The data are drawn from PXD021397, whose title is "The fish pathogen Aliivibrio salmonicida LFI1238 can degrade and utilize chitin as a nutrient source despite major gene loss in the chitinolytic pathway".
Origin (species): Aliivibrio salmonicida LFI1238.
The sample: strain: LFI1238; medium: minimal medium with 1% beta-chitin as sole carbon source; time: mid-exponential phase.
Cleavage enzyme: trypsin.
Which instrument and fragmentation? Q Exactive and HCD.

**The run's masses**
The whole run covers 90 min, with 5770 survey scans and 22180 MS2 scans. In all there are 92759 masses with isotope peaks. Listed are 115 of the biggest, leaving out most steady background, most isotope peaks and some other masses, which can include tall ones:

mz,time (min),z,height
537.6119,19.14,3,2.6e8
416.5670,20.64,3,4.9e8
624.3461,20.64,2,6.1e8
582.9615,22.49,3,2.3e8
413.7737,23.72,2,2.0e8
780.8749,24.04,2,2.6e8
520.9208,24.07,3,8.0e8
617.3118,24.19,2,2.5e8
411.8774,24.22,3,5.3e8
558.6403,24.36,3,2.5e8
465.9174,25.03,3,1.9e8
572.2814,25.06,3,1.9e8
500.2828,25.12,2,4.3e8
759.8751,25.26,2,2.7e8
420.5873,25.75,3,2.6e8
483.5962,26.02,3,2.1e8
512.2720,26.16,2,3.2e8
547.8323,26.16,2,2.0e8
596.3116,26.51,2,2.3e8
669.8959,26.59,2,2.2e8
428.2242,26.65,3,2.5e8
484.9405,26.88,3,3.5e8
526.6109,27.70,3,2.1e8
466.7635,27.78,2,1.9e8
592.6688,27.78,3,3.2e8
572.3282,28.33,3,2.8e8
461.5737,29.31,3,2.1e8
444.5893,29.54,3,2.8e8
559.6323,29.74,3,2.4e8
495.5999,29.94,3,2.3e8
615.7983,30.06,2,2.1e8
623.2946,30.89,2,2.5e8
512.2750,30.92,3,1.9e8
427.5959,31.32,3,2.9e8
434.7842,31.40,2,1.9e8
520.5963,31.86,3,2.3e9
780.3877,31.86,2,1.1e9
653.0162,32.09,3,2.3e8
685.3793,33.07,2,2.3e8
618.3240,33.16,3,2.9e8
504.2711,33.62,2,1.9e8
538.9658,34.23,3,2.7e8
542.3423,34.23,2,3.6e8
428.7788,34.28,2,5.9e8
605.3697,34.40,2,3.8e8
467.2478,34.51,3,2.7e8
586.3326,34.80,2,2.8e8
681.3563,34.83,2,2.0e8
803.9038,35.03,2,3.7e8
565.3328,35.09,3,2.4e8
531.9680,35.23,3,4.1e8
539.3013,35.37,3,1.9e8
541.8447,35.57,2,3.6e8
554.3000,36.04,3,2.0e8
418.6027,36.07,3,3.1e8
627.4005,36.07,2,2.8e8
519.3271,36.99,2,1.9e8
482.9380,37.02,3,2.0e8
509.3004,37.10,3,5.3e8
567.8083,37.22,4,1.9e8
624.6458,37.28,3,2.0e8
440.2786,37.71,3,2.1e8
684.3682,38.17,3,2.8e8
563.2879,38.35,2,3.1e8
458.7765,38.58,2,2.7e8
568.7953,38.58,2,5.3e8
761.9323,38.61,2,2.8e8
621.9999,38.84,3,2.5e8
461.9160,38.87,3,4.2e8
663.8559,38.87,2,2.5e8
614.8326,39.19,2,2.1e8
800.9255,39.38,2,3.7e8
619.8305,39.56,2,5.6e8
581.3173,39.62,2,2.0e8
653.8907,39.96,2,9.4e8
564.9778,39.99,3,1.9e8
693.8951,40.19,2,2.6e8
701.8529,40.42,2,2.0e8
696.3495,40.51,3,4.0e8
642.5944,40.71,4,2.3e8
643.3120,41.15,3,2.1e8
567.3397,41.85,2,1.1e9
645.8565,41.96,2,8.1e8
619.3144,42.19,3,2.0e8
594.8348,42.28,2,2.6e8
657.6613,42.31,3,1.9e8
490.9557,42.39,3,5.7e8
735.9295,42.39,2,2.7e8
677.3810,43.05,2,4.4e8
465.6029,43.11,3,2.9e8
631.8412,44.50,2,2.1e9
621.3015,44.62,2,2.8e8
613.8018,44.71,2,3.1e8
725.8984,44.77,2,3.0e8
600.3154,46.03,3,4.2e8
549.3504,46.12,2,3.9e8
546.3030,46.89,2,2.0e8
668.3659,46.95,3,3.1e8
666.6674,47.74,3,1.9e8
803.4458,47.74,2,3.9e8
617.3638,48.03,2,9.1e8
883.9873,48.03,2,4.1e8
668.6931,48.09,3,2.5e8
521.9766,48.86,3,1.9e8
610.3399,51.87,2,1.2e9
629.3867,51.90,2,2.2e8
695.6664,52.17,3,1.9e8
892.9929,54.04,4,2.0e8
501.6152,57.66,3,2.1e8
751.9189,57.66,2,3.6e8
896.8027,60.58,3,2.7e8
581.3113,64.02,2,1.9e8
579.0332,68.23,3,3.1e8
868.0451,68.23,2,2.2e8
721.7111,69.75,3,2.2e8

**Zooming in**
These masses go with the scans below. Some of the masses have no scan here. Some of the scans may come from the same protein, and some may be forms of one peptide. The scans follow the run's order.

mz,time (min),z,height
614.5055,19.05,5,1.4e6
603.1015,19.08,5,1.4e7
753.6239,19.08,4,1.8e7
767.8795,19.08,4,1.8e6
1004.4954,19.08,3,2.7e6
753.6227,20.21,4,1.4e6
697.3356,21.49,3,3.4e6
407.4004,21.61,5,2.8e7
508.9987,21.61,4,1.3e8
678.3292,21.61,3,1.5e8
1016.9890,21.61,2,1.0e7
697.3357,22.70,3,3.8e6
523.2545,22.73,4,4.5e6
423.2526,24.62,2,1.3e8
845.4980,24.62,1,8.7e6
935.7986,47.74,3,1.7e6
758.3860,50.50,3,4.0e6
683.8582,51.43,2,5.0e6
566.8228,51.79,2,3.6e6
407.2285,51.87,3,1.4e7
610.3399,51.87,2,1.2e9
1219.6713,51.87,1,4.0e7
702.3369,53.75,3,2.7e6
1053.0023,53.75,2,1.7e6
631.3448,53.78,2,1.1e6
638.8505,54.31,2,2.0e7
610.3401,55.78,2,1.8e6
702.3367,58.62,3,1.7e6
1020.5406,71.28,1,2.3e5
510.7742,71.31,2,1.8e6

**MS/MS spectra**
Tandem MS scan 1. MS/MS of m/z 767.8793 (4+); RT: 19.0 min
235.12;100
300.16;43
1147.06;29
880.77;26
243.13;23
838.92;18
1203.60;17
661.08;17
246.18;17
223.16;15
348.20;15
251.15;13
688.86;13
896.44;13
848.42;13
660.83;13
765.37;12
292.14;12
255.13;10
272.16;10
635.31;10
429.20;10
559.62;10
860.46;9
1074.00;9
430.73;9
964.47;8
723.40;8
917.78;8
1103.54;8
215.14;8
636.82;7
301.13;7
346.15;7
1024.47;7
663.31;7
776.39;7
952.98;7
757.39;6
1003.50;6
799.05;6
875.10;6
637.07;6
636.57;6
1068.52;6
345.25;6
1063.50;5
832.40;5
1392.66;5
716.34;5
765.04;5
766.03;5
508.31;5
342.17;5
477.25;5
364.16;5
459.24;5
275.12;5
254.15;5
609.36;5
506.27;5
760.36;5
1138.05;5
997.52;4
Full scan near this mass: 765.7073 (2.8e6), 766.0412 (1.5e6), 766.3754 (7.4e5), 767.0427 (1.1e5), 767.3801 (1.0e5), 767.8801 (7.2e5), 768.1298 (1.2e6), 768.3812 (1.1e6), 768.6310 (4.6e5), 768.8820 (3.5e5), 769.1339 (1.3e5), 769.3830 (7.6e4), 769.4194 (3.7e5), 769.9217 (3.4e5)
Assignments:
- 246.18: y2 +VK
- 345.25: y3 +V
- 508.31: y4 +Y
- 609.36: y5 +T
- 723.40: y6 +N
- 860.46: y7 +H
- 430.73: y7++
- 997.52: y8 +H
- 688.86: y11++ +HGK[Carbamidomethyl]
- 757.39: y12++ +H
- 838.92: y13++ +Y
- 559.62: y13+++
- 896.44: y14++ +D
- 952.98: y15++ +L
- 1003.50: y16++ +T
- 1103.54: y18++ +AE
- 1147.06: y19++ +S
- 765.04: y19+++
- 1203.60: y20++ +I
- 848.42: y21+++ +H
- 880.77: y22+++ +P
- 300.16: b3 +DAL
- 429.20: b4 +E
- 663.31: b6 +PH
- 776.39: b7 +I
- 1063.50: b10 +SAE
- 1392.66: b13 +TLD
- 1138.05: y19-H2O++
- 272.16: a3
- 635.31: a6
- 215.14: int(TL)
- 223.16: int(HI-CO)
- 235.12: int(PH)
- 243.13: int(LE)
- 251.15: int(HI)
- 275.12: int(HH)
- 301.13: int(YH)
- 346.15: int(EPH-H2O)
- 348.20: int(PHI)
- 364.16: int(EPH)
- 477.25: int(LEPH)
- 506.27: int(PHISA)
- 765.37: y19+++ M+1
Sequences that fit:
  DALEPHISAETLDYHHGK[Carbamidomethyl]HHNTYVVK - 40%
  DALEPHISAETLDYHH[Carbamidomethyl]GKHHNTYVVK - 30%
The site of the modification is ambiguous.

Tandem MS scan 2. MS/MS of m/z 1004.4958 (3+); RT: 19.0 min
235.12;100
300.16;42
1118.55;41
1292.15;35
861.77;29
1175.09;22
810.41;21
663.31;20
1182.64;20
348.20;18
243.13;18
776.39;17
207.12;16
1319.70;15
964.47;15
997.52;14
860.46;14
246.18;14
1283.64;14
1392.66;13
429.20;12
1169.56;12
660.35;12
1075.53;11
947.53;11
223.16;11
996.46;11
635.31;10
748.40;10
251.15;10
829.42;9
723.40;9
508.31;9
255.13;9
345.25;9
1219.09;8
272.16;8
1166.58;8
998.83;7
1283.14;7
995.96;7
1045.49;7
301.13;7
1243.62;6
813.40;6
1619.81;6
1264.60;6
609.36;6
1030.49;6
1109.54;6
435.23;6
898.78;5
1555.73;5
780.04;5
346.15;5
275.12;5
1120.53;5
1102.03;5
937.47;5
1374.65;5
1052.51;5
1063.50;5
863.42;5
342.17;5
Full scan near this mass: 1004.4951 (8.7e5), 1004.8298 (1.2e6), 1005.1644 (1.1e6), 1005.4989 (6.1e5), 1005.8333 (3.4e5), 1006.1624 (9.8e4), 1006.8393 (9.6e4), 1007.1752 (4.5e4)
Assignments:
- 246.18: y2 +VK
- 345.25: y3 +V
- 508.31: y4 +Y
- 609.36: y5 +T
- 723.40: y6 +N
- 860.46: y7 +H
- 997.52: y8 +H
- 1182.64: y10 +GK
- 1319.70: y11 +H
- 660.35: y11++
- 1619.81: y13 +YH
- 810.41: y13++
- 1118.55: y19++
- 1175.09: y20++ +I
- 1243.62: y21++ +H
- 1292.15: y22++ +P
- 300.16: b3 +DAL
- 429.20: b4 +E
- 663.31: b6 +PH
- 776.39: b7 +I
- 863.42: b8 +S
- 1063.50: b10 +AE
- 1392.66: b13 +TLD
- 1555.73: b14 +Y
- 1109.54: y19-H2O++
- 1166.58: y20-NH3++
- 1283.14: y22-H2O++
- 1283.64: y22-NH3++
- 1045.49: b10-H2O
- 1374.65: b13-H2O
- 272.16: a3
- 635.31: a6
- 748.40: a7
- 998.83: precursor-NH3+++
- 207.12: int(PH-CO)
- 223.16: int(HI-CO)
- 235.12: int(PH)
- 243.13: int(LE)
- 251.15: int(HI)
- 275.12: int(HH)
- 301.13: int(YH)
- 348.20: int(PHI)
- 435.23: int(PHIS)
Sequences that fit:
  DALEPHISAETLDYHHGKHHNTYVVK - 99%

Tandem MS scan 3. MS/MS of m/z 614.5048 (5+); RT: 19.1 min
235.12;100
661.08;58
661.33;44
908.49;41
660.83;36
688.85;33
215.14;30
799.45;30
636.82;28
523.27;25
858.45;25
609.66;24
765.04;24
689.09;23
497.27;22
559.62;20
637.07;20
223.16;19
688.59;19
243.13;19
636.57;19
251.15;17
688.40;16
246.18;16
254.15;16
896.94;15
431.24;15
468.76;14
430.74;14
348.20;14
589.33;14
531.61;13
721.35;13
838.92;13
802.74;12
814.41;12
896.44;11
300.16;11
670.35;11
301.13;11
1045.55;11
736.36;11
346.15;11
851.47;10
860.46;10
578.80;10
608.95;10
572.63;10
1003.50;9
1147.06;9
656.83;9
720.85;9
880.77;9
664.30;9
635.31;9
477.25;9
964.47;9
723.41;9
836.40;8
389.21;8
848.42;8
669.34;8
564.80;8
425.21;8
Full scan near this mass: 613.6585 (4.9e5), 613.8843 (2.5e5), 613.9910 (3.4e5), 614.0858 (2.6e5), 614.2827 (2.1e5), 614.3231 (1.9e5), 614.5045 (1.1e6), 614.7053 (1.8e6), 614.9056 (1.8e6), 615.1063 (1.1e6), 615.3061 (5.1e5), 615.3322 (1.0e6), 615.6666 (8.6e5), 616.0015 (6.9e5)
Assignments:
- 246.18: y2 +VK
- 723.41: y6
- 860.46: y7 +H
- 430.74: y7++
- 838.92: y13++
- 559.62: y13+++
- 896.44: y14++ +D
- 1003.50: y16++ +TL
- 669.34: y16+++
- 1147.06: y19++ +SAE
- 765.04: y19+++
- 802.74: y20+++ +I
- 848.42: y21+++ +H
- 880.77: y22+++ +P
- 300.16: b3 +DAL
- 431.24: y7++ M+1
- 896.94: y14++ M+1
Sequences that fit:
  DALEPHISAETLDYHHGK[Carbamidomethyl]HHNTYVVK - 10%
  DALEPHISAETLDYHHGKH[Carbamidomethyl]HNTYVVK - 10%
  DALEPHISAETLDYHH[Carbamidomethyl]GKHHNTYVVK - 10%
  DALEPHISAETLDYH[Carbamidomethyl]HGKHHNTYVVK - 10%
The site of the modification is ambiguous.

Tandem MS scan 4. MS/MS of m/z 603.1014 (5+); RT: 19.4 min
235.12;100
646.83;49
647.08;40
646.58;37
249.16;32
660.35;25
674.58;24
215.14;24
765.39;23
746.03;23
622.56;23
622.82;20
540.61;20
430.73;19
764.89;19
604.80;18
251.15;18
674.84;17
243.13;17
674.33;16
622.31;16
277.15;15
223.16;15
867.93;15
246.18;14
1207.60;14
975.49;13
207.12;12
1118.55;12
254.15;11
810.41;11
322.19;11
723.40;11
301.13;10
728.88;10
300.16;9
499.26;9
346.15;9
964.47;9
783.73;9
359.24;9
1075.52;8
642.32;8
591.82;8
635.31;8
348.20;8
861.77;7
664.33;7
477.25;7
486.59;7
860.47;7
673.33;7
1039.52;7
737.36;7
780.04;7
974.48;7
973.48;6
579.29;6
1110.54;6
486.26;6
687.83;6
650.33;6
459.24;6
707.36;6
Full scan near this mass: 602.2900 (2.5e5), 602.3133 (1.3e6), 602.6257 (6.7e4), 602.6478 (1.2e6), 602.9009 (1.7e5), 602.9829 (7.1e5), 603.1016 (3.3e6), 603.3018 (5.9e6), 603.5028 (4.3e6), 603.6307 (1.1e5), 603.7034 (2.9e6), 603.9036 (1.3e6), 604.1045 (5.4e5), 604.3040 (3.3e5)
Same neutral mass as scan 2, in a different charge state and at about the same time. The peaks in common include that scan's b3, y2, y6, y7, y11++, y13++ and y19++.
Assignments:
- 246.18: y2 +VK
- 723.40: y6
- 860.47: y7 +H
- 430.73: y7++
- 499.26: y8++ +H
- 591.82: y10++ +GK
- 660.35: y11++ +H
- 728.88: y12++ +H
- 486.26: y12+++
- 810.41: y13++ +Y
- 540.61: y13+++
- 867.93: y14++ +D
- 650.33: y16+++ +TL
- 1039.52: y17++ +E
- 1118.55: y19++ +SA
- 746.03: y19+++
- 783.73: y20+++ +I
- 861.77: y22+++ +PH
- 300.16: b3 +DAL
- 687.83: b13-H2O++
- 348.20: int(PHI)
- 477.25: int(LEPH)
- 635.31: int(PHISAE)
- 486.59: y12+++ M+1
Sequences that fit:
  DALEPHISAETLDYHHGKHHNTYVVK - 99%

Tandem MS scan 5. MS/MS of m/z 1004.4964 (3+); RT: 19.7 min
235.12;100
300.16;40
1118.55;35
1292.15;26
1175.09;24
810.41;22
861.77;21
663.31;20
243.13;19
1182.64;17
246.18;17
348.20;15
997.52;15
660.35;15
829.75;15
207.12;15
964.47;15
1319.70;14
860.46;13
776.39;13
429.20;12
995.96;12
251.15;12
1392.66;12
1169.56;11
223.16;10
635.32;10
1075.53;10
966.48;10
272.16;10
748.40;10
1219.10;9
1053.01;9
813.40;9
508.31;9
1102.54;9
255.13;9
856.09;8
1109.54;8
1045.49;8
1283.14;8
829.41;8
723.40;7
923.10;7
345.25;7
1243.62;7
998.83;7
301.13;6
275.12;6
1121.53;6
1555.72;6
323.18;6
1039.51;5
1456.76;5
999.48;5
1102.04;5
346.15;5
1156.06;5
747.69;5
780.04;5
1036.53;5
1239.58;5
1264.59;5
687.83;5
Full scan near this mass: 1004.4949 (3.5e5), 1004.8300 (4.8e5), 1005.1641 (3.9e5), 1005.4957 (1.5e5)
The same precursor as scan 2. Shared peaks include that scan's y10, y11, y11++, y13++, y19++, y20++, y21++ and y22++.
Assignments:
- 246.18: y2 +VK
- 345.25: y3 +V
- 508.31: y4 +Y
- 723.40: y6 +NT
- 860.46: y7 +H
- 997.52: y8 +H
- 1182.64: y10 +GK
- 1319.70: y11 +H
- 660.35: y11++
- 1456.76: y12 +H
- 810.41: y13++ +Y
- 1039.51: y17++
- 1118.55: y19++ +SA
- 1175.09: y20++ +I
- 1243.62: y21++ +H
- 1292.15: y22++ +P
- 300.16: b3 +DAL
- 429.20: b4 +E
- 663.31: b6 +PH
- 776.39: b7 +I
- 1392.66: b13
- 1555.72: b14 +Y
- 966.48: y16-NH3++
- 1109.54: y19-H2O++
- 1283.14: y22-H2O++
- 1045.49: b10-H2O
- 687.83: b13-H2O++
- 272.16: a3
- 635.32: a6
- 748.40: a7
- 998.83: precursor-NH3+++
- 207.12: int(PH-CO)
- 223.16: int(HI-CO)
- 235.12: int(PH)
- 243.13: int(LE)
- 251.15: int(HI)
- 275.12: int(HH)
- 301.13: int(YH)
- 323.18: int(HGK)
- 348.20: int(PHI)
Sequences that fit:
  DALEPHISAETLDYHHGKHHNTYVVK - 99%

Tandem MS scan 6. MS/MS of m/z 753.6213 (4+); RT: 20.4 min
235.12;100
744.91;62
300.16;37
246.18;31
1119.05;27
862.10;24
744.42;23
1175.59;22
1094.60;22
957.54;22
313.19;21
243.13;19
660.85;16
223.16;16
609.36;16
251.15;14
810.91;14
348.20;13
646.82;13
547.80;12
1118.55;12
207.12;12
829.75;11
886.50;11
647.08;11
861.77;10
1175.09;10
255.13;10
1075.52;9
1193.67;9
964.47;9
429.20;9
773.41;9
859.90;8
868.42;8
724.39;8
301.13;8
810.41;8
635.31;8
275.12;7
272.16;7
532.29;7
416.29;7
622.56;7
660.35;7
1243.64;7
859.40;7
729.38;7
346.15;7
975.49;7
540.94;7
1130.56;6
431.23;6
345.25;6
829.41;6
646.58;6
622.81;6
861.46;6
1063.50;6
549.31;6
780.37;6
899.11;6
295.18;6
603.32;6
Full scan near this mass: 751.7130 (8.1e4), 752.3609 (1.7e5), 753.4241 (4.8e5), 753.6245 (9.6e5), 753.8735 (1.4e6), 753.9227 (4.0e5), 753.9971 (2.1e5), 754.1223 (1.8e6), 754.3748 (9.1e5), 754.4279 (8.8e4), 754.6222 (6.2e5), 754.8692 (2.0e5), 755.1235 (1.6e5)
The same neutral mass as scan 2, in a different charge state. Shared peaks include scan 2's b10, y2, y3, y5, y11++, y13++, y19++ and y20++.
Assignments:
- 246.18: y2 +VK
- 345.25: y3 +V
- 609.36: y5 +TY
- 660.35: y11++
- 810.41: y13++ +YH
- 1118.55: y19++
- 1175.09: y20++ +I
- 829.41: y21+++ +H
- 861.77: y22+++ +P
- 300.16: b3 +DAL
- 429.20: b4 +E
- 1063.50: b10
- 272.16: a3
- 348.20: int(PHI)
- 635.31: int(PHISAE)
- 810.91: y13++ M+1
- 829.75: y21+++ M+1
- 862.10: y22+++ M+1
- 1119.05: y19++ M+1
- 1175.59: y20++ M+1
Sequences that fit:
  DALEPHISAETLDYHHGKHHNTYVVK - 90%

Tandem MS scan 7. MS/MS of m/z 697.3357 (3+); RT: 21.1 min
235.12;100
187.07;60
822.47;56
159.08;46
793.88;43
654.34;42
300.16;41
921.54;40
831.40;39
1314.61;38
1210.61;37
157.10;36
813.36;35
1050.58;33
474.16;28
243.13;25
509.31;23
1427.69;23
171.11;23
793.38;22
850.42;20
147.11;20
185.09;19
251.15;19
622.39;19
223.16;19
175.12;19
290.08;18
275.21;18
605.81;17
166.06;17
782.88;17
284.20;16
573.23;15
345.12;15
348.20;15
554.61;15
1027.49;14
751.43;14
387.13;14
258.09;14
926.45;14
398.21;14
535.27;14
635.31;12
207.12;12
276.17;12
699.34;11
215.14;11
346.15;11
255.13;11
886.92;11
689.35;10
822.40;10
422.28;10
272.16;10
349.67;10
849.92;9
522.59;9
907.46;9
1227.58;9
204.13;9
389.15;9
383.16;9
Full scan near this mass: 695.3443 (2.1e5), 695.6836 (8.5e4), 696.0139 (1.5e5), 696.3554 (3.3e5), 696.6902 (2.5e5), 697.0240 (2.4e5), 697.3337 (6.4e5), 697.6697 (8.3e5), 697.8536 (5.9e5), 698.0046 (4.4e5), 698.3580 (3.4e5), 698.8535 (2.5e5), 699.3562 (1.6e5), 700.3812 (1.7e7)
Against scan 2, the neutral mass is about 921.48 Da lighter. Shared peaks include that scan's b3. Shifted by that mass, divided by the ion's charge: that scan's y11 to 398.21 (y3 here), y13++ to 349.67 (y5++ here), y21++ to 782.88 (y13++ here), y22++ to 831.40 (y14++ here).
Assignments:
- 147.11: y1 +K
- 204.13: y2 +G
- 398.21: y3 +H[Carbamidomethyl]
- 535.27: y4 +H
- 349.67: y5++ +Y
- 813.36: y6 +D
- 926.45: y7 +L
- 1027.49: y8 +T
- 1227.58: y10 +AE
- 1314.61: y11 +S
- 1427.69: y12 +I
- 782.88: y13++ +H
- 831.40: y14++ +P
- 635.31: y16+++ +LE
- 187.07: b2 +DA
- 300.16: b3 +L
- 822.40: y14-H2O++
- 886.92: y15-H2O++
- 159.08: a2
- 272.16: a3
- 348.20: int(PHI)
Sequences that fit:
  DALEPHISAETLDYHH[Carbamidomethyl]GK - 70%

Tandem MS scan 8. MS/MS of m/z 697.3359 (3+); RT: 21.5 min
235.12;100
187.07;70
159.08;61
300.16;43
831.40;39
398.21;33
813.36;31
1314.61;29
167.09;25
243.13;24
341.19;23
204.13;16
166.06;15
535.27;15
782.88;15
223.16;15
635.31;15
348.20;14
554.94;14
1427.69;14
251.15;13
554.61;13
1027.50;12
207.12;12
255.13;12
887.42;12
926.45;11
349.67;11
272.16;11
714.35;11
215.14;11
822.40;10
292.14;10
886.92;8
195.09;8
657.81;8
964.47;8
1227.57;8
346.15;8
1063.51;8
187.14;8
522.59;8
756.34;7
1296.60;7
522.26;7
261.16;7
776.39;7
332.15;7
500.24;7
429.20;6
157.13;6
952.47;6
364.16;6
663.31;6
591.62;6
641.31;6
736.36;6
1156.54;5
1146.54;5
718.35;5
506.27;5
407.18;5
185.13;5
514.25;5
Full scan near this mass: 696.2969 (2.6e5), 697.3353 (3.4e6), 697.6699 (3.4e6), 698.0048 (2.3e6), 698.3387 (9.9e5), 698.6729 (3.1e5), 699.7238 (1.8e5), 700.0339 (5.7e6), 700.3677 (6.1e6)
Against scan 6, this peptide measures about 921.47 Da lighter. Shared peaks include scan 6's b3, b4 and b10. Moved by the same mass, divided by the ion's charge: that scan's y13++ to 349.67 (y5++ here), y19++ to 657.81 (y11++ here), y20++ to 714.35 (y12++ here).
Assignments:
- 204.13: y1 +K[Carbamidomethyl]
- 261.16: y2 +G
- 398.21: y3 +H
- 535.27: y4 +H
- 349.67: y5++ +Y
- 813.36: y6 +D
- 407.18: y6++
- 926.45: y7 +L
- 1027.50: y8 +T
- 514.25: y8++
- 1156.54: y9 +E
- 1227.57: y10 +A
- 1314.61: y11 +S
- 657.81: y11++
- 1427.69: y12 +I
- 714.35: y12++
- 782.88: y13++ +H
- 831.40: y14++ +P
- 952.47: y16++ +LE
- 187.07: b2 +DA
- 300.16: b3 +L
- 429.20: b4 +E
- 663.31: b6 +PH
- 776.39: b7 +I
- 1063.51: b10 +SAE
- 1296.60: y11-H2O
- 822.40: y14-H2O++
- 886.92: y15-H2O++
- 1146.54: b11-H2O
- 159.08: a2
- 272.16: a3
- 635.31: a6
- 157.13: int(AL-CO)
- 167.09: int(HG-CO)
- 185.13: int(AL)
- 187.14: int(TL-CO)
- 195.09: int(HG)
- 207.12: int(PH-CO)
- 215.14: int(TL)
- 223.16: int(HI-CO)
- 235.12: int(PH)
- 243.13: int(LE)
- 251.15: int(HI)
- 332.15: int(HHG)
- 346.15: int(EPH-H2O)
- 348.20: int(PHI)
- 364.16: int(EPH)
- 506.27: int(PHISA)
- 887.42: y15-H2O++ M+1
Sequences that fit:
  DALEPHISAETLDYHHGK[Carbamidomethyl] - 50%
  DALEPHISAETLDYHH[Carbamidomethyl]GK - 10%
  DALEPHISAETLDYH[Carbamidomethyl]HGK - 10%
The site of the modification is ambiguous.

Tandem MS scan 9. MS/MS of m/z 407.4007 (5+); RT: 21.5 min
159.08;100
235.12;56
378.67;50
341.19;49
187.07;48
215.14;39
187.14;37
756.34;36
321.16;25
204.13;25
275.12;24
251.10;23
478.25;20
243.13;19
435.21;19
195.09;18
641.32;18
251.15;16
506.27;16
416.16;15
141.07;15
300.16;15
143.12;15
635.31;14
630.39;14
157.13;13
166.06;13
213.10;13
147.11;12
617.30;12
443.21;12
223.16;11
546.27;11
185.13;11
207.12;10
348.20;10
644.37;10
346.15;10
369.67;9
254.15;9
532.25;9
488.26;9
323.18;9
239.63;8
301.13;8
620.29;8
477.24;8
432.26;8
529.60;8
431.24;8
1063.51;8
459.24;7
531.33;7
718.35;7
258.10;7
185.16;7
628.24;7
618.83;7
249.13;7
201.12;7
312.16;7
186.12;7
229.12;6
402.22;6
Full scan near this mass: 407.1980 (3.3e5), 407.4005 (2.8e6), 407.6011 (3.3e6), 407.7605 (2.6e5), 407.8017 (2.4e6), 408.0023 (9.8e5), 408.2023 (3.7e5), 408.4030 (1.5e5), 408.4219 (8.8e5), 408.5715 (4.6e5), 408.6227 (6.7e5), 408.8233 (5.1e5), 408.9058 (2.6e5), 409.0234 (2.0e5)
Compared with scan 6, the neutral mass is about 978.49 Da lighter. Shared peaks include that scan's b3 and b10. Moved by the same mass, divided by the ion's charge: that scan's y13++ to 321.16 (y5++ here).
Assignments:
- 147.11: y1 +K
- 204.13: y2 +G
- 341.19: y3 +H
- 478.25: y4 +H
- 239.63: y4++
- 641.32: y5 +Y
- 321.16: y5++
- 756.34: y6 +D
- 378.67: y6++
- 435.21: y7++ +L
- 187.07: b2 +DA
- 300.16: b3 +L
- 1063.51: b10
- 532.25: b10++
- 186.12: y2-H2O
- 323.18: y3-H2O
- 369.67: y6-H2O++
- 620.29: y11-H2O++
- 159.08: a2
- 157.13: int(AL-CO)
- 185.13: int(AL)
- 187.14: int(TL-CO)
- 195.09: int(HG)
- 201.12: int(IS)
- 207.12: int(PH-CO)
- 215.14: int(TL)
- 223.16: int(HI-CO)
- 229.12: int(LD)
- 235.12: int(PH)
- 243.13: int(LE)
- 251.15: int(HI)
- 275.12: int(HH)
- 301.13: int(YH)
- 348.20: int(PHI)
- 416.16: int(DYH)
- 477.24: int(LEPH)
- 506.27: int(PHISA)
- 635.31: int(PHISAE)
Sequences that fit:
  DALEPHISAETLDYHHGK - 99%

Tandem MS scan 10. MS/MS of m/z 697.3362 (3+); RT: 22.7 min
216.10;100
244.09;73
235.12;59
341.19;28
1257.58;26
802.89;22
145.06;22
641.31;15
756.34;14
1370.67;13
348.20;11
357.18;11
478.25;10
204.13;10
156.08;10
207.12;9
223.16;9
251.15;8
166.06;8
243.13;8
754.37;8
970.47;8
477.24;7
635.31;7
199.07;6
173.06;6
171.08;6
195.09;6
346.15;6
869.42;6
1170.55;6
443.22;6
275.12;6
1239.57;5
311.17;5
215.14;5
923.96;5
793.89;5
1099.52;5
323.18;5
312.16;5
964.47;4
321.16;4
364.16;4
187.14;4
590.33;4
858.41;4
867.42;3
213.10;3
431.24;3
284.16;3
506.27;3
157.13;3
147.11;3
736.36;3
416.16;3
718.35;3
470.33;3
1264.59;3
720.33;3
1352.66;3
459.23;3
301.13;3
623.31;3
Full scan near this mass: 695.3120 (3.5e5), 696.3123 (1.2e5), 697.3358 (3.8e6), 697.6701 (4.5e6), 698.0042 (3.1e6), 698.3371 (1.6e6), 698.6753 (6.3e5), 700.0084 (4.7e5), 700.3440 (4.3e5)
Compared with scan 9, this peptide measures about 57.02 Da heavier. Recurring here: scan 9's y1, y2, y3, y4, y5, y5++ and y6. Shifted by that mass: that scan's b2 to 244.09, b3 to 357.18.
Assignments:
- 147.11: y1 +K
- 204.13: y2 +G
- 341.19: y3 +H
- 478.25: y4 +H
- 641.31: y5 +Y
- 321.16: y5++
- 756.34: y6 +D
- 869.42: y7 +L
- 970.47: y8 +T
- 1099.52: y9 +E
- 1170.55: y10 +A
- 1257.58: y11 +S
- 1370.67: y12 +I
- 754.37: y13++ +H
- 802.89: y14++ +P
- 867.42: y15++ +E
- 923.96: y16++ +L
- 173.06: b1 +[Carbamidomethyl]-D
- 244.09: b2 +A
- 357.18: b3 +L
- 720.33: b6 +EPH
- 323.18: y3-H2O
- 1239.57: y11-H2O
- 1352.66: y12-H2O
- 793.89: y14-H2O++
- 858.41: y15-H2O++
- 145.06: a1
- 216.10: a2
- 187.14: int(TL-CO)
- 195.09: int(HG)
- 207.12: int(PH-CO)
- 215.14: int(TL)
- 223.16: int(HI-CO)
- 235.12: int(PH)
- 243.13: int(LE)
- 251.15: int(HI)
- 275.12: int(HH)
- 301.13: int(YH)
- 346.15: int(EPH-H2O)
- 348.20: int(PHI)
- 364.16: int(EPH)
- 416.16: int(DYH)
- 477.24: int(LEPH)
- 506.27: int(PHISA)
- 635.31: int(PHISAE)
Sequences that fit:
  [Carbamidomethyl]-DALEPHISAETLDYHHGK - 90%

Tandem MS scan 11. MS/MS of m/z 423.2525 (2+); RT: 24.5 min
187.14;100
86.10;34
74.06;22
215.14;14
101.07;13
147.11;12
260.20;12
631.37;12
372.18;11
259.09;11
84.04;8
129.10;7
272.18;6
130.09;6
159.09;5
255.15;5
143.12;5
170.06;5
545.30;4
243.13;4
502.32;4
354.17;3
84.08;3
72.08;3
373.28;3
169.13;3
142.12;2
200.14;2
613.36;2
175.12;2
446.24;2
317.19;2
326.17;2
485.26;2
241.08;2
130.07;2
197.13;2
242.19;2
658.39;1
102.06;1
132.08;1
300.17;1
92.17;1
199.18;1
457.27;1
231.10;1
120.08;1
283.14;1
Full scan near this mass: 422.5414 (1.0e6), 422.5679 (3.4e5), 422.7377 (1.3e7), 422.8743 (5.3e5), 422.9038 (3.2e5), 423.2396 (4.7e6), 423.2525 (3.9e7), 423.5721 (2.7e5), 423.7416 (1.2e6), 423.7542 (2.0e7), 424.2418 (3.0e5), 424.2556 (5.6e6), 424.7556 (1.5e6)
Assignments:
- 147.11: y1 +K
- 260.20: y2 +I
- 373.28: y3 +I
- 502.32: y4 +E
- 631.37: y5 +E
- 215.14: b2 +TL
- 129.10: y1-H2O
- 130.09: y1-NH3
- 242.19: y2-H2O
- 613.36: y5-H2O
- 197.13: b2-H2O
- 326.17: b3-H2O
- 74.06: a1
- 187.14: a2
- 231.10: int(EE-CO)
- 241.08: int(EE-H2O)
- 243.13: int(LE)
- 259.09: int(EE)
- 354.17: int(LEE-H2O)
- 372.18: int(LEE)
- 485.26: int(LEEI)
- 84.04: E-H2O immonium
- 84.08: K-NH3 immonium
- 86.10: L/I immonium
- 102.06: E immonium
Sequences that fit:
  TLEEIIK - 99%
Probably mixed in: WLVEAAR, 2+, precursor 422.74. Ions: y1 175.12, b2 300.17, y3 317.19, y4 446.24, y5 545.30, y6 658.39

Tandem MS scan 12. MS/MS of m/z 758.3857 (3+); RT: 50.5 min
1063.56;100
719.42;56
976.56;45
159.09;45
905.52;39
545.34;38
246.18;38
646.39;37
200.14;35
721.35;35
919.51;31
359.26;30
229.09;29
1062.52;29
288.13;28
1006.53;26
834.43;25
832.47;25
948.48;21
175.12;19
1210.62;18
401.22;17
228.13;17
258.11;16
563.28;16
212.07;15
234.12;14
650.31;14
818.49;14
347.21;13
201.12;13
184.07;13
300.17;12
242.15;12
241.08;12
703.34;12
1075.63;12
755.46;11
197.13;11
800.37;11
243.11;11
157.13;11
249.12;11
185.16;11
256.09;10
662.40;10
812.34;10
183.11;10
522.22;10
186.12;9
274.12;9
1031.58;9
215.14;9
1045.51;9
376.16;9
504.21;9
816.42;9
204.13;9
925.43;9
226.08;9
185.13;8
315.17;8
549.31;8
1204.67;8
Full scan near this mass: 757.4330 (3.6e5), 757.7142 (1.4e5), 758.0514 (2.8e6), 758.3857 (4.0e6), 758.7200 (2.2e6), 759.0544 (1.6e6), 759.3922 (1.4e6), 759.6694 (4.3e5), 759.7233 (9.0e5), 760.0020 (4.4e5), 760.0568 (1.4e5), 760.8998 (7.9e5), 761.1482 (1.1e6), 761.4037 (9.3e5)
Assignments:
- 246.18: y2 +VK
- 359.26: y3 +L
- 545.34: y4 +W
- 646.39: y5 +T
- 832.47: y6 +W
- 919.51: y7 +S
- 1006.53: y8 +S
- 1063.56: y9 +G
- 1210.62: y10 +F
- 200.14: b2 +AK
- 347.21: b3 +F
- 563.28: b5 +TD
- 650.31: b6 +S
- 721.35: b7 +A
- 834.43: b8 +I
- 948.48: b9 +N
- 1062.52: b10 +N
- 183.11: b2-NH3
- 703.34: b7-H2O
- 816.42: b8-H2O
- 157.13: int(AI-CO)
- 185.13: int(AI)
- 228.13: int(IN)
- 229.09: int(NN)
- 249.12: int(FT)
- 274.12: int(SW)
- 288.13: int(WT)
- 300.17: int(WL)
- 376.16: int(NNF)
- 401.22: int(TWL)
- 159.09: W immonium
Sequences that fit:
  AKFTDSAINNFGSSWTWLVK with an M+1 precursor - 99%

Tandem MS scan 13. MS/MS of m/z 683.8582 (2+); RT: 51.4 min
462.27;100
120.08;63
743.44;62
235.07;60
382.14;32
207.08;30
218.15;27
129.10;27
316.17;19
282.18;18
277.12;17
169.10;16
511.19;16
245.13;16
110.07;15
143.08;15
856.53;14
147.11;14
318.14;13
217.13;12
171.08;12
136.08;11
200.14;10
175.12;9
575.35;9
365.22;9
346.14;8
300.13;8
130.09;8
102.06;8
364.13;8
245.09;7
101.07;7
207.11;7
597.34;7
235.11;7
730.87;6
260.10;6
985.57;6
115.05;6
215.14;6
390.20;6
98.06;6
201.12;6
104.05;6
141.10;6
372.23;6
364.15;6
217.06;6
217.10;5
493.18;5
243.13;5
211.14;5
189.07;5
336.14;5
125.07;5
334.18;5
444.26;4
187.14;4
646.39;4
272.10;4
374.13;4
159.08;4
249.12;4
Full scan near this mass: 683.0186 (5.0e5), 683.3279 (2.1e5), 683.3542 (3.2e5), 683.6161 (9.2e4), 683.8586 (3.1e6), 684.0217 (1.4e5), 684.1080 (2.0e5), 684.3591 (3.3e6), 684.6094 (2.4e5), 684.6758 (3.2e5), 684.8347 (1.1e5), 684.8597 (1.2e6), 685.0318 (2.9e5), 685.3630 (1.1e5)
Assignments:
- 147.11: y1 +K
- 218.15: y2 +A
- 365.22: y3 +F
- 462.27: y4 +P
- 575.35: y5 +L
- 646.39: y6 +A
- 743.44: y7 +P
- 372.23: y7++
- 856.53: y8 +L
- 985.57: y9 +E
- 235.07: b2 +M[Oxidation]S
- 382.14: b3 +F
- 511.19: b4 +E
- 129.10: y1-H2O
- 130.09: y1-NH3
- 200.14: y2-H2O
- 201.12: y2-NH3
- 444.26: y4-H2O
- 171.08: b2-CH4SO
- 217.06: b2-H2O
- 318.14: b3-CH4SO
- 364.13: b3-H2O
- 493.18: b4-H2O
- 207.08: a2
- 141.10: int(PA-CO)
- 169.10: int(PA)
- 207.11: int(SF-CO)
- 211.14: int(LP)
- 215.14: int(EL-CO)
- 217.10: int(SF-H2O)
- 217.13: int(PF-CO)
- 235.11: int(SF)
- 243.13: int(EL)
- 245.13: int(PF)
- 249.12: int(FE-CO)
- 277.12: int(FE)
- 282.18: int(LPA)
- 316.17: int(PFA)
- 346.14: int(SFE-H2O)
- 364.15: int(SFE)
- 390.20: int(FEL)
- 597.34: int(PALPFA)
- 102.06: E immonium
- 104.05: M immonium
- 120.08: F immonium
Sequences that fit:
  M[Oxidation]SFELPALPFAK - 99%

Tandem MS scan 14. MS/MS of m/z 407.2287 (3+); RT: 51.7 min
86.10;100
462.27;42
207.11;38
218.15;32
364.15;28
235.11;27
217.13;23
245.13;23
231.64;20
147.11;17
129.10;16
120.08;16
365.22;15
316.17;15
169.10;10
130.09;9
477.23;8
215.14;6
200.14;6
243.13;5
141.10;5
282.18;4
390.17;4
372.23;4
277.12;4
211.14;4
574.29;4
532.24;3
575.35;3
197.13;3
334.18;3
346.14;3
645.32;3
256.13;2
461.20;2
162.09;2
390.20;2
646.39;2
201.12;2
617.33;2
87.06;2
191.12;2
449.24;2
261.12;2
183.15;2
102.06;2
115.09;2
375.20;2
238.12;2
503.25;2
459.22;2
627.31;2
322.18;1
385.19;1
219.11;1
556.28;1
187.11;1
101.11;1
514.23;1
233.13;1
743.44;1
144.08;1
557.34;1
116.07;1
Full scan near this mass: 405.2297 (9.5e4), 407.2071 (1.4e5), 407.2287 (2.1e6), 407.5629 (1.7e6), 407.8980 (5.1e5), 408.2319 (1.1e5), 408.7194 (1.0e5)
Relative to scan 13, the neutral mass is about 147.04 Da lighter. The peaks in common include scan 13's y1, y2, y3, y4, y5, y6, y7 and y7++. Moved by the same mass: scan 13's b3 to 235.11 (b2 here), b4 to 364.15 (b3 here).
Assignments:
- 147.11: y1 +K
- 218.15: y2 +A
- 365.22: y3 +F
- 462.27: y4 +P
- 231.64: y4++
- 575.35: y5 +L
- 646.39: y6 +A
- 743.44: y7 +P
- 372.23: y7++
- 235.11: b2 +SF
- 364.15: b3 +E
- 477.23: b4 +L
- 574.29: b5 +P
- 645.32: b6 +A
- 129.10: y1-H2O
- 130.09: y1-NH3
- 200.14: y2-H2O
- 201.12: y2-NH3
- 346.14: b3-H2O
- 459.22: b4-H2O
- 556.28: b5-H2O
- 627.31: b6-H2O
- 207.11: a2
- 449.24: a4
- 617.33: a6
- 141.10: int(PA-CO)
- 169.10: int(PA)
- 183.15: int(LP-CO)
- 191.12: int(FA-CO)
- 211.14: int(LP)
- 215.14: int(EL-CO)
- 217.13: int(PF-CO)
- 219.11: int(FA)
- 243.13: int(EL)
- 245.13: int(PF)
- 277.12: int(FE)
- 282.18: int(LPA)
- 316.17: int(PFA)
- 390.20: int(FEL)
- 86.10: L/I immonium
- 101.11: K immonium
- 102.06: E immonium
- 120.08: F immonium
Sequences that fit:
  SFELPALPFAK - 99%

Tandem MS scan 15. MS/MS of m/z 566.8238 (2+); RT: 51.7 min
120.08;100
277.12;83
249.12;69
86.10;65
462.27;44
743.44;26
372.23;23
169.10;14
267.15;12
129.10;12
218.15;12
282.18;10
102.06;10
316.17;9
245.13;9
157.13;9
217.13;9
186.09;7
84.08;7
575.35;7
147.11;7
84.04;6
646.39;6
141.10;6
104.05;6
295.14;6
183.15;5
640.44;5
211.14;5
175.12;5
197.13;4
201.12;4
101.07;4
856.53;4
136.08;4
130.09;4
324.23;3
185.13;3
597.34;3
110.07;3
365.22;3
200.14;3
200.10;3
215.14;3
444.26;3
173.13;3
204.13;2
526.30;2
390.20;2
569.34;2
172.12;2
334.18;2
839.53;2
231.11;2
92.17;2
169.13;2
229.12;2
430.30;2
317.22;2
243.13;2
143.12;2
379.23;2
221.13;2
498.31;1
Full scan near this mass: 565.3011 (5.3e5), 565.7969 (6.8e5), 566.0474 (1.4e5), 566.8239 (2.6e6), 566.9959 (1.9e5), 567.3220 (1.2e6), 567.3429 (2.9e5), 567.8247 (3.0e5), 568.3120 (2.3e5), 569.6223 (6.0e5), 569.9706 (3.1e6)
Relative to scan 14, the neutral mass is about 87.03 Da lighter. Recurring here: that scan's y1, y2, y3, y4, y5, y6, y7 and y7++. Moved by the same mass: scan 14's b3 to 277.12 (b2 here), b4 to 390.20 (b3 here).
Assignments:
- 147.11: y1 +K
- 218.15: y2 +A
- 365.22: y3 +F
- 462.27: y4 +P
- 575.35: y5 +L
- 646.39: y6 +A
- 743.44: y7 +P
- 372.23: y7++
- 856.53: y8 +L
- 277.12: b2 +FE
- 390.20: b3 +L
- 129.10: y1-H2O
- 130.09: y1-NH3
- 200.14: y2-H2O
- 201.12: y2-NH3
- 444.26: y4-H2O
- 249.12: a2
- 141.10: int(PA-CO)
- 157.13: int(AL-CO)
- 169.10: int(PA)
- 183.15: int(LP-CO)
- 185.13: int(AL)
- 211.14: int(LP)
- 215.14: int(EL-CO)
- 217.13: int(PF-CO)
- 243.13: int(EL)
- 245.13: int(PF)
- 282.18: int(LPA)
- 316.17: int(PFA)
- 379.23: int(PALP)
- 526.30: int(PALPF)
- 597.34: int(PALPFA)
- 84.04: E-H2O immonium
- 84.08: K-NH3 immonium
- 86.10: L/I immonium
- 102.06: E immonium
- 120.08: F immonium
Sequences that fit:
  FELPALPFAK - 99%

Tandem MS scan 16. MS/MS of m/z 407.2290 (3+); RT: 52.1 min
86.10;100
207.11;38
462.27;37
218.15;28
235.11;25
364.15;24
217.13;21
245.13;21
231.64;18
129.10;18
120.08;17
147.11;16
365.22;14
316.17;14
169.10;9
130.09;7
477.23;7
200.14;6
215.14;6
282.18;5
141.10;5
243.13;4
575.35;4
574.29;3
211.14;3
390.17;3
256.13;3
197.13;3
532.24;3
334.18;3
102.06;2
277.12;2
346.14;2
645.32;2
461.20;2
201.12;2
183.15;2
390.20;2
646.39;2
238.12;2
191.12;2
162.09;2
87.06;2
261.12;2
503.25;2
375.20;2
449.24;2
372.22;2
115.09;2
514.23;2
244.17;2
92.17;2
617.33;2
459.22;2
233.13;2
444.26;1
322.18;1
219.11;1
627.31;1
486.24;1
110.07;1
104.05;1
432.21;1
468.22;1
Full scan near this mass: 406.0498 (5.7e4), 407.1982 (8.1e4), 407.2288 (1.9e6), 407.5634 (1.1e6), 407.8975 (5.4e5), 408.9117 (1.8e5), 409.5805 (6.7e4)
The same precursor as scan 14 and at about the same time. Recurring here: that scan's y1, y2, y3, y4, y4++, y5, y6 and y7++.
Assignments:
- 147.11: y1 +K
- 218.15: y2 +A
- 365.22: y3 +F
- 462.27: y4 +P
- 231.64: y4++
- 575.35: y5 +L
- 646.39: y6 +A
- 372.22: y7++ +P
- 235.11: b2 +SF
- 364.15: b3 +E
- 477.23: b4 +L
- 574.29: b5 +P
- 645.32: b6 +A
- 129.10: y1-H2O
- 130.09: y1-NH3
- 200.14: y2-H2O
- 201.12: y2-NH3
- 444.26: y4-H2O
- 346.14: b3-H2O
- 459.22: b4-H2O
- 627.31: b6-H2O
- 207.11: a2
- 449.24: a4
- 617.33: a6
- 141.10: int(PA-CO)
- 169.10: int(PA)
- 183.15: int(LP-CO)
- 191.12: int(FA-CO)
- 211.14: int(LP)
- 215.14: int(EL-CO)
- 217.13: int(PF-CO)
- 219.11: int(FA)
- 243.13: int(EL)
- 245.13: int(PF)
- 277.12: int(FE)
- 282.18: int(LPA)
- 316.17: int(PFA)
- 390.20: int(FEL)
- 86.10: L/I immonium
- 102.06: E immonium
- 120.08: F immonium
Sequences that fit:
  SFELPALPFAK - 99%

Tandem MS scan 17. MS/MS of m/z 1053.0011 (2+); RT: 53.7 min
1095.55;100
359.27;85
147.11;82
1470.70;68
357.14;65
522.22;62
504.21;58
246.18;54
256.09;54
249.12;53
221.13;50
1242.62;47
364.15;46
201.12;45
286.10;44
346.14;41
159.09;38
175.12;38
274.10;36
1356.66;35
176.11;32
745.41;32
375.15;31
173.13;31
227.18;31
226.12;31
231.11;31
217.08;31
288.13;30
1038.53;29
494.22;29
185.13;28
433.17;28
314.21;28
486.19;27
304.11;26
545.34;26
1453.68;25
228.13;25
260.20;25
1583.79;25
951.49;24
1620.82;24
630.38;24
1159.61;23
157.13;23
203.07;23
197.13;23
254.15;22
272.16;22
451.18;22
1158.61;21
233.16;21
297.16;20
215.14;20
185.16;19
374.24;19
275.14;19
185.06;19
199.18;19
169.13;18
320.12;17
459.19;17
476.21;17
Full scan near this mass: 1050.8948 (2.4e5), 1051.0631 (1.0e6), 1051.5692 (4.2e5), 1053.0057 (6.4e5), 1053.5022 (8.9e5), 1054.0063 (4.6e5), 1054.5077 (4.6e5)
Assignments:
- 147.11: y1 +K
- 246.18: y2 +V
- 359.27: y3 +L
- 545.34: y4 +W
- 951.49: y7 +SW[Dioxidation]T
- 1038.53: y8 +S
- 1095.55: y9 +G
- 1242.62: y10 +F
- 1356.66: y11 +N
- 1470.70: y12 +N
- 1583.79: y13 +I
- 249.12: b2 +FT
- 364.15: b3 +D
- 451.18: b4 +S
- 522.22: b5 +A
- 1453.68: y12-NH3
- 231.11: b2-H2O
- 346.14: b3-H2O
- 433.17: b4-H2O
- 504.21: b5-H2O
- 221.13: a2
- 494.22: a5
- 157.13: int(AI-CO)
- 185.06: int(DS-H2O)
- 185.13: int(AI)
- 203.07: int(DS)
- 217.08: int(TD)
- 228.13: int(IN)
- 254.15: int(SAI-H2O)
- 256.09: int(DSA-H2O)
- 272.16: int(SAI)
- 274.10: int(DSA)
- 286.10: int(TDS-H2O)
- 288.13: int(TW)
- 304.11: int(TDS)
- 320.12: int(W[Dioxidation]T)
- 375.15: int(TDSA)
- 159.09: W immonium
Sequences that fit:
  FTDSAINNFGSSW[Dioxidation]TWLVK - 85%

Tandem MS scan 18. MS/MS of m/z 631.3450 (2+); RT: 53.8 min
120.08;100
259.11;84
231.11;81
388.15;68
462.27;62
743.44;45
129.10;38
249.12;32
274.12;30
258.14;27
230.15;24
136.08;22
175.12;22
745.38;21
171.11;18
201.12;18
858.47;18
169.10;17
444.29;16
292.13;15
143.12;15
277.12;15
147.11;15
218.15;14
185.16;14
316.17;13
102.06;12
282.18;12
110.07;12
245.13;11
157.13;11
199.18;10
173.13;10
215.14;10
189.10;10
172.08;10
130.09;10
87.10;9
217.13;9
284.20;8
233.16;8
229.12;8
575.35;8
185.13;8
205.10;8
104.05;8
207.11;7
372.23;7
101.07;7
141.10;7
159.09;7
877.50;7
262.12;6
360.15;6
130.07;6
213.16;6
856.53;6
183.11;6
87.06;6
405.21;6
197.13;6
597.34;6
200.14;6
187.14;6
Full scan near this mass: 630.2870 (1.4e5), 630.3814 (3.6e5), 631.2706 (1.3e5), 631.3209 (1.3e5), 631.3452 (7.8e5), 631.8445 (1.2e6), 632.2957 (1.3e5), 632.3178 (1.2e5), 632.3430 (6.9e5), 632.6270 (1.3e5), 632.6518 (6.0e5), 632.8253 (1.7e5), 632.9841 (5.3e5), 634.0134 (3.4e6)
Compared with scan 16, the neutral mass is about 42.01 Da heavier. Shared peaks include scan 16's y1, y2, y4, y5 and y7++. Moved by the same mass: scan 16's b2 to 277.12.
Assignments:
- 147.11: y1 +K
- 218.15: y2 +A
- 462.27: y4 +PF
- 575.35: y5 +L
- 743.44: y7 +PA
- 372.23: y7++
- 856.53: y8 +L
- 277.12: b2 +[Acetyl]-SF
- 129.10: y1-H2O
- 130.09: y1-NH3
- 200.14: y2-H2O
- 201.12: y2-NH3
- 259.11: b2-H2O
- 388.15: b3-H2O
- 102.06: a1
- 249.12: a2
- 141.10: int(PA-CO)
- 157.13: int(AL-CO)
- 169.10: int(PA)
- 185.13: int(AL)
- 217.13: int(PF-CO)
- 245.13: int(PF)
- 282.18: int(LPA)
- 316.17: int(PFA)
- 597.34: int(PALPFA)
- 120.08: F immonium
Sequences that fit:
  [Acetyl]-SFELPALPFAK - 99%

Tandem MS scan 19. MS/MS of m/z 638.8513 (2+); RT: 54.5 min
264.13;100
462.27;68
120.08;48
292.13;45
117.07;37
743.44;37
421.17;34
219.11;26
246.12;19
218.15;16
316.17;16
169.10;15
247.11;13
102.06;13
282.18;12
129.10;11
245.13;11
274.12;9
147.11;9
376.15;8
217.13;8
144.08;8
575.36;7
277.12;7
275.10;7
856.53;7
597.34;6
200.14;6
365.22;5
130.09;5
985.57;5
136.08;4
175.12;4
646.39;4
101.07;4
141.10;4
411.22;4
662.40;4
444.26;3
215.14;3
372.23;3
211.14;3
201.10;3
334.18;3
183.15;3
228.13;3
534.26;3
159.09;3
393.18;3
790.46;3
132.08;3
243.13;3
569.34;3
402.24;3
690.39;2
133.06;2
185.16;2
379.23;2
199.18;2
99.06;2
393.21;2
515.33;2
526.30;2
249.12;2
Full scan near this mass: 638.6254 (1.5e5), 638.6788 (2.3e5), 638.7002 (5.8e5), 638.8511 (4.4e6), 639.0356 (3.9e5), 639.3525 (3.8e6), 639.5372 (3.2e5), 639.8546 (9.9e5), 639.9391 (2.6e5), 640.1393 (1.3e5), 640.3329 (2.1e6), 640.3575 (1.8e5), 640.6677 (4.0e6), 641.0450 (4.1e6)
Compared with scan 16, the neutral mass is about 57.02 Da heavier. The peaks in common include scan 16's y1, y2, y3, y4, y5, y6 and y7++. Moved by the same mass: scan 16's b2 to 292.13, b3 to 421.17, b4 to 534.26.
Assignments:
- 147.11: y1 +K
- 218.15: y2 +A
- 365.22: y3 +F
- 462.27: y4 +P
- 575.36: y5 +L
- 646.39: y6 +A
- 743.44: y7 +P
- 372.23: y7++
- 856.53: y8 +L
- 985.57: y9 +E
- 292.13: b2 +[Carbamidomethyl]-SF
- 421.17: b3 +E
- 534.26: b4 +L
- 129.10: y1-H2O
- 130.09: y1-NH3
- 200.14: y2-H2O
- 444.26: y4-H2O
- 274.12: b2-H2O
- 117.07: a1
- 264.13: a2
- 393.18: a3
- 141.10: int(PA-CO)
- 169.10: int(PA)
- 183.15: int(LP-CO)
- 211.14: int(LP)
- 215.14: int(EL-CO)
- 217.13: int(PF-CO)
- 219.11: int(FA)
- 243.13: int(EL)
- 245.13: int(PF)
- 249.12: int(FE-CO)
- 277.12: int(FE)
- 282.18: int(LPA)
- 316.17: int(PFA)
- 379.23: int(PALP)
- 411.22: int(ELPA)
- 526.30: int(PALPF)
- 597.34: int(PALPFA)
- 102.06: E immonium
- 120.08: F immonium
Sequences that fit:
  [Carbamidomethyl]-SFELPALPFAK - 70%

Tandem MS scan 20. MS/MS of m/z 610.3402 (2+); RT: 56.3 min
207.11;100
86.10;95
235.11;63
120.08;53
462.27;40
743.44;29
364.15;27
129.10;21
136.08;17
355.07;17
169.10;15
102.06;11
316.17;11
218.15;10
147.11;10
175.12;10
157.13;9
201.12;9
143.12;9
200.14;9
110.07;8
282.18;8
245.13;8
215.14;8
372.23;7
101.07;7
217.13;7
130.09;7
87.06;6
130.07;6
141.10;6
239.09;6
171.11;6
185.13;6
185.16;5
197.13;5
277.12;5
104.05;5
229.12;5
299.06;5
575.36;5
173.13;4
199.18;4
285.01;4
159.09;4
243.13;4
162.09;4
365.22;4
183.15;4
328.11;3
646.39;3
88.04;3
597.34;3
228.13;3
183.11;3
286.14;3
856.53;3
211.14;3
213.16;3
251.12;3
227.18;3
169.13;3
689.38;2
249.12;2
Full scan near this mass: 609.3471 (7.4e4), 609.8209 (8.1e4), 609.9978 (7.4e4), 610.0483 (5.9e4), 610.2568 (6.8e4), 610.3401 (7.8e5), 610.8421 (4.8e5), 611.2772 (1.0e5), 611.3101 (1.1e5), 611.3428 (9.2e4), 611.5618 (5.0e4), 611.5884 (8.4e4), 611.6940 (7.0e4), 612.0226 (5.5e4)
The same neutral mass as scan 16, in a different charge state, but 4 min later. The peaks in common include scan 16's b3, y1, y2, y3, y4, y5, y6 and y7++.
Assignments:
- 147.11: y1 +K
- 218.15: y2 +A
- 365.22: y3 +F
- 462.27: y4 +P
- 575.36: y5 +L
- 646.39: y6 +A
- 743.44: y7 +P
- 372.23: y7++
- 856.53: y8 +L
- 235.11: b2 +SF
- 364.15: b3 +E
- 129.10: y1-H2O
- 130.09: y1-NH3
- 200.14: y2-H2O
- 201.12: y2-NH3
- 207.11: a2
- 141.10: int(PA-CO)
- 157.13: int(AL-CO)
- 169.10: int(PA)
- 183.15: int(LP-CO)
- 185.13: int(AL)
- 211.14: int(LP)
- 215.14: int(EL-CO)
- 217.13: int(PF-CO)
- 243.13: int(EL)
- 245.13: int(PF)
- 249.12: int(FE-CO)
- 277.12: int(FE)
- 282.18: int(LPA)
- 316.17: int(PFA)
- 597.34: int(PALPFA)
- 86.10: L/I immonium
- 102.06: E immonium
- 120.08: F immonium
Sequences that fit:
  SFELPALPFAK - 99%

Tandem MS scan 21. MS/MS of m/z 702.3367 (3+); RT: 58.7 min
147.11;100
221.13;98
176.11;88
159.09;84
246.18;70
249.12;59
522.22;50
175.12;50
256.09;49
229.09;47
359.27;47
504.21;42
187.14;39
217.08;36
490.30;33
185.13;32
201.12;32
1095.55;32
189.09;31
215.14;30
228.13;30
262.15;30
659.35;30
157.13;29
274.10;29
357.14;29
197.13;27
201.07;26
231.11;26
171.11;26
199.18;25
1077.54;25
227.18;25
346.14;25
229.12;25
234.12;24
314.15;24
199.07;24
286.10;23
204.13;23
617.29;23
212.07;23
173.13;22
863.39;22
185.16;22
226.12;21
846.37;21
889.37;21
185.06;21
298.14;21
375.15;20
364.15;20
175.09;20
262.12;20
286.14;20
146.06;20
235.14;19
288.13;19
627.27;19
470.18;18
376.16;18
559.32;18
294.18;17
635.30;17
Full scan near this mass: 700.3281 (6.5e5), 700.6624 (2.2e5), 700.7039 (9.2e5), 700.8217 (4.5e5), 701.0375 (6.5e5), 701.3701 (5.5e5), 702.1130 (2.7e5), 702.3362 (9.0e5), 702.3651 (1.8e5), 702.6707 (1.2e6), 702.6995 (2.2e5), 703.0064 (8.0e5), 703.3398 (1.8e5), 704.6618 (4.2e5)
Assignments:
- 147.11: y1 +K
- 246.18: y2 +V
- 359.27: y3 +L
- 1095.55: y9
- 249.12: b2 +FT
- 364.15: b3 +D
- 522.22: b5 +SA
- 635.30: b6 +I
- 863.39: b8 +NN
- 559.32: y4-H2O
- 1077.54: y9-H2O
- 231.11: b2-H2O
- 346.14: b3-H2O
- 504.21: b5-H2O
- 617.29: b6-H2O
- 846.37: b8-NH3
- 221.13: a2
- 256.09: int(DSA-H2O)
- 274.10: int(DSA)
- 375.15: int(TDSA)
- 376.16: int(NNF)
- 159.09: W immonium
Sequences that fit:
  FTDSAINNFGSSWTW[Dioxidation]LVK - 45%
  FTDSAINNFGSSW[Dioxidation]TWLVK - 40%
The site of the modification is ambiguous.

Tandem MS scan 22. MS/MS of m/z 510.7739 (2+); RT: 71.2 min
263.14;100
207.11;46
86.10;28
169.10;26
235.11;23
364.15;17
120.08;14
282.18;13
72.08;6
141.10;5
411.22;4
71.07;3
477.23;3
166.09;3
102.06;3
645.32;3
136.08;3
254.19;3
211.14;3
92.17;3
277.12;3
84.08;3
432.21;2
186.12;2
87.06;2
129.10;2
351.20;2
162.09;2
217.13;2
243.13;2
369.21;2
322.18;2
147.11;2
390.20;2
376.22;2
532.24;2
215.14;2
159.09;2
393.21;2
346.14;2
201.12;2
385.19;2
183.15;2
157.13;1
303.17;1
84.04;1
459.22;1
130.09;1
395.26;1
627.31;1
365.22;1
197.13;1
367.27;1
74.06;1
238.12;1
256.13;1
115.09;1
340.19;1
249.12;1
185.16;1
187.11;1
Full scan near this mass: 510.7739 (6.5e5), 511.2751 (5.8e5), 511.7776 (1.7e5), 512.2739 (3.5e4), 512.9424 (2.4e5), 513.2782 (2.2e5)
Compared with scan 14, this peptide measures about 199.13 Da lighter. Shared peaks include that scan's b2, b3, b4 and b6. Shifted by that mass: scan 14's y3 to 166.09 (y1 here), y4 to 263.14 (y2 here), y5 to 376.22 (y3 here).
Assignments:
- 166.09: y1 +F
- 263.14: y2 +P
- 376.22: y3 +L
- 235.11: b2 +SF
- 364.15: b3 +E
- 477.23: b4 +L
- 645.32: b6 +PA
- 346.14: b3-H2O
- 459.22: b4-H2O
- 627.31: b6-H2O
- 207.11: a2
- 141.10: int(PA-CO)
- 169.10: int(PA)
- 183.15: int(LP-CO)
- 211.14: int(LP)
- 215.14: int(EL-CO)
- 243.13: int(EL)
- 249.12: int(FE-CO)
- 277.12: int(FE)
- 282.18: int(LPA)
- 322.18: int(ELP-H2O)
- 340.19: int(ELP)
- 390.20: int(FEL)
- 395.26: int(LPAL)
- 411.22: int(ELPA)
- 84.04: E-H2O immonium
- 86.10: L/I immonium
- 102.06: E immonium
- 120.08: F immonium
Sequences that fit:
  SFELPALPF - 99%

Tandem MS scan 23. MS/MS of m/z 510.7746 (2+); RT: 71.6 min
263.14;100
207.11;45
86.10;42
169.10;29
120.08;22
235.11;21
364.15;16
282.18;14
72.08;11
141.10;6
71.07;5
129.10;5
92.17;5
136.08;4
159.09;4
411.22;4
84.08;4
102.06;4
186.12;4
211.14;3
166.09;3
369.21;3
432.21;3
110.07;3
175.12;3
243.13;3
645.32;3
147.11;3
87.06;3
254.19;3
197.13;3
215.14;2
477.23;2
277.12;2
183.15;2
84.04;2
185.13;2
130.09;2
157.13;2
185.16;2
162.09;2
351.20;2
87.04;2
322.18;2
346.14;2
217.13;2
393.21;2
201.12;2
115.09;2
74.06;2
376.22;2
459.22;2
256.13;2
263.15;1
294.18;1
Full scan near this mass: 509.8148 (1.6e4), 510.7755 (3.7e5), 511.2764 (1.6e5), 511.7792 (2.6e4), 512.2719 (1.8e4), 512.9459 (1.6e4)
Same precursor as scan 22 and at about the same time. The peaks in common include scan 22's b2, b3, b4, b6, y1, y2 and y3.
Assignments:
- 166.09: y1 +F
- 263.14: y2 +P
- 376.22: y3 +L
- 235.11: b2 +SF
- 364.15: b3 +E
- 477.23: b4 +L
- 645.32: b6 +PA
- 346.14: b3-H2O
- 459.22: b4-H2O
- 207.11: a2
- 141.10: int(PA-CO)
- 157.13: int(AL-CO)
- 169.10: int(PA)
- 183.15: int(LP-CO)
- 185.13: int(AL)
- 211.14: int(LP)
- 215.14: int(EL-CO)
- 243.13: int(EL)
- 277.12: int(FE)
- 282.18: int(LPA)
- 411.22: int(ELPA)
- 84.04: E-H2O immonium
- 86.10: L/I immonium
- 102.06: E immonium
- 120.08: F immonium
Sequences that fit:
  SFELPALPF - 99%

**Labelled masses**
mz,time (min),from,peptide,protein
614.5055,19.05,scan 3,DALEPHISAETLDYHHGK[Carbamidomethyl]HHNTYVVK (only a guess),"sodB, if the peptide is right"
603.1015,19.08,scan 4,DALEPHISAETLDYHHGKHHNTYVVK,sodB
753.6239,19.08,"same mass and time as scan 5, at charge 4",DALEPHISAETLDYHHGKHHNTYVVK,sodB
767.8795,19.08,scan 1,DALEPHISAETLDYHHGK[Carbamidomethyl]HHNTYVVK (only a guess),"sodB, if the peptide is right"
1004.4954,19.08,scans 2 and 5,DALEPHISAETLDYHHGKHHNTYVVK,sodB
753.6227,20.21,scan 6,DALEPHISAETLDYHHGKHHNTYVVK,sodB
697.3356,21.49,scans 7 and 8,DALEPHISAETLDYHH[Carbamidomethyl]GK (uncertain),"sodB, if the peptide is right"
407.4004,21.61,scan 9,DALEPHISAETLDYHHGK,sodB
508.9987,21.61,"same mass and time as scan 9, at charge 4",DALEPHISAETLDYHHGK,sodB
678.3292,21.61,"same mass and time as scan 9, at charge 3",DALEPHISAETLDYHHGK,sodB
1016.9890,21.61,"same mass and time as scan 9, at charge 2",DALEPHISAETLDYHHGK,sodB
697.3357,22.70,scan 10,[Carbamidomethyl]-DALEPHISAETLDYHHGK,sodB
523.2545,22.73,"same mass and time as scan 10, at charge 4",[Carbamidomethyl]-DALEPHISAETLDYHHGK,sodB
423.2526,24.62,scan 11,TLEEIIK,sodB
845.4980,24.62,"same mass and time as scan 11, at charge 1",TLEEIIK,sodB
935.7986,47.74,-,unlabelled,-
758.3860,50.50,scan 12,AKFTDSAINNFGSSWTWLVK with an M+1 precursor,sodB
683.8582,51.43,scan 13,M[Oxidation]SFELPALPFAK,sodB
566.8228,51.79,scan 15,FELPALPFAK,sodB
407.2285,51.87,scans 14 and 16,SFELPALPFAK,sodB
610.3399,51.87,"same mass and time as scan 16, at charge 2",SFELPALPFAK,sodB
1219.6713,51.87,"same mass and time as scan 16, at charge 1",SFELPALPFAK,sodB
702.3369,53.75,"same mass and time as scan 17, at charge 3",FTDSAINNFGSSW[Dioxidation]TWLVK,sodB
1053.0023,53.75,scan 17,FTDSAINNFGSSW[Dioxidation]TWLVK,sodB
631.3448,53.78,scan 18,[Acetyl]-SFELPALPFAK,sodB
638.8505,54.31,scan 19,[Carbamidomethyl]-SFELPALPFAK (uncertain),"sodB, if the peptide is right"
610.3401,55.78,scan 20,SFELPALPFAK,sodB
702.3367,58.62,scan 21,FTDSAINNFGSSWTW[Dioxidation]LVK (site uncertain),sodB
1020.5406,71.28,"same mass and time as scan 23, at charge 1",SFELPALPF,sodB
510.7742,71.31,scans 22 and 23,SFELPALPF,sodB

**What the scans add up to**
- Scans 2, 4, 5, 6, 9, 10, 11, 12, 13, 14, 15, 16, 17, 18, 20, 21, 22 and 23: 9 peptides of Superoxide dismutase (sodB, B6ENP9). These scans cover residues 1-38, 52-58 and 109-128 of its 194 residues. Scans 1, 3, 7, 8 and 19 may belong here too.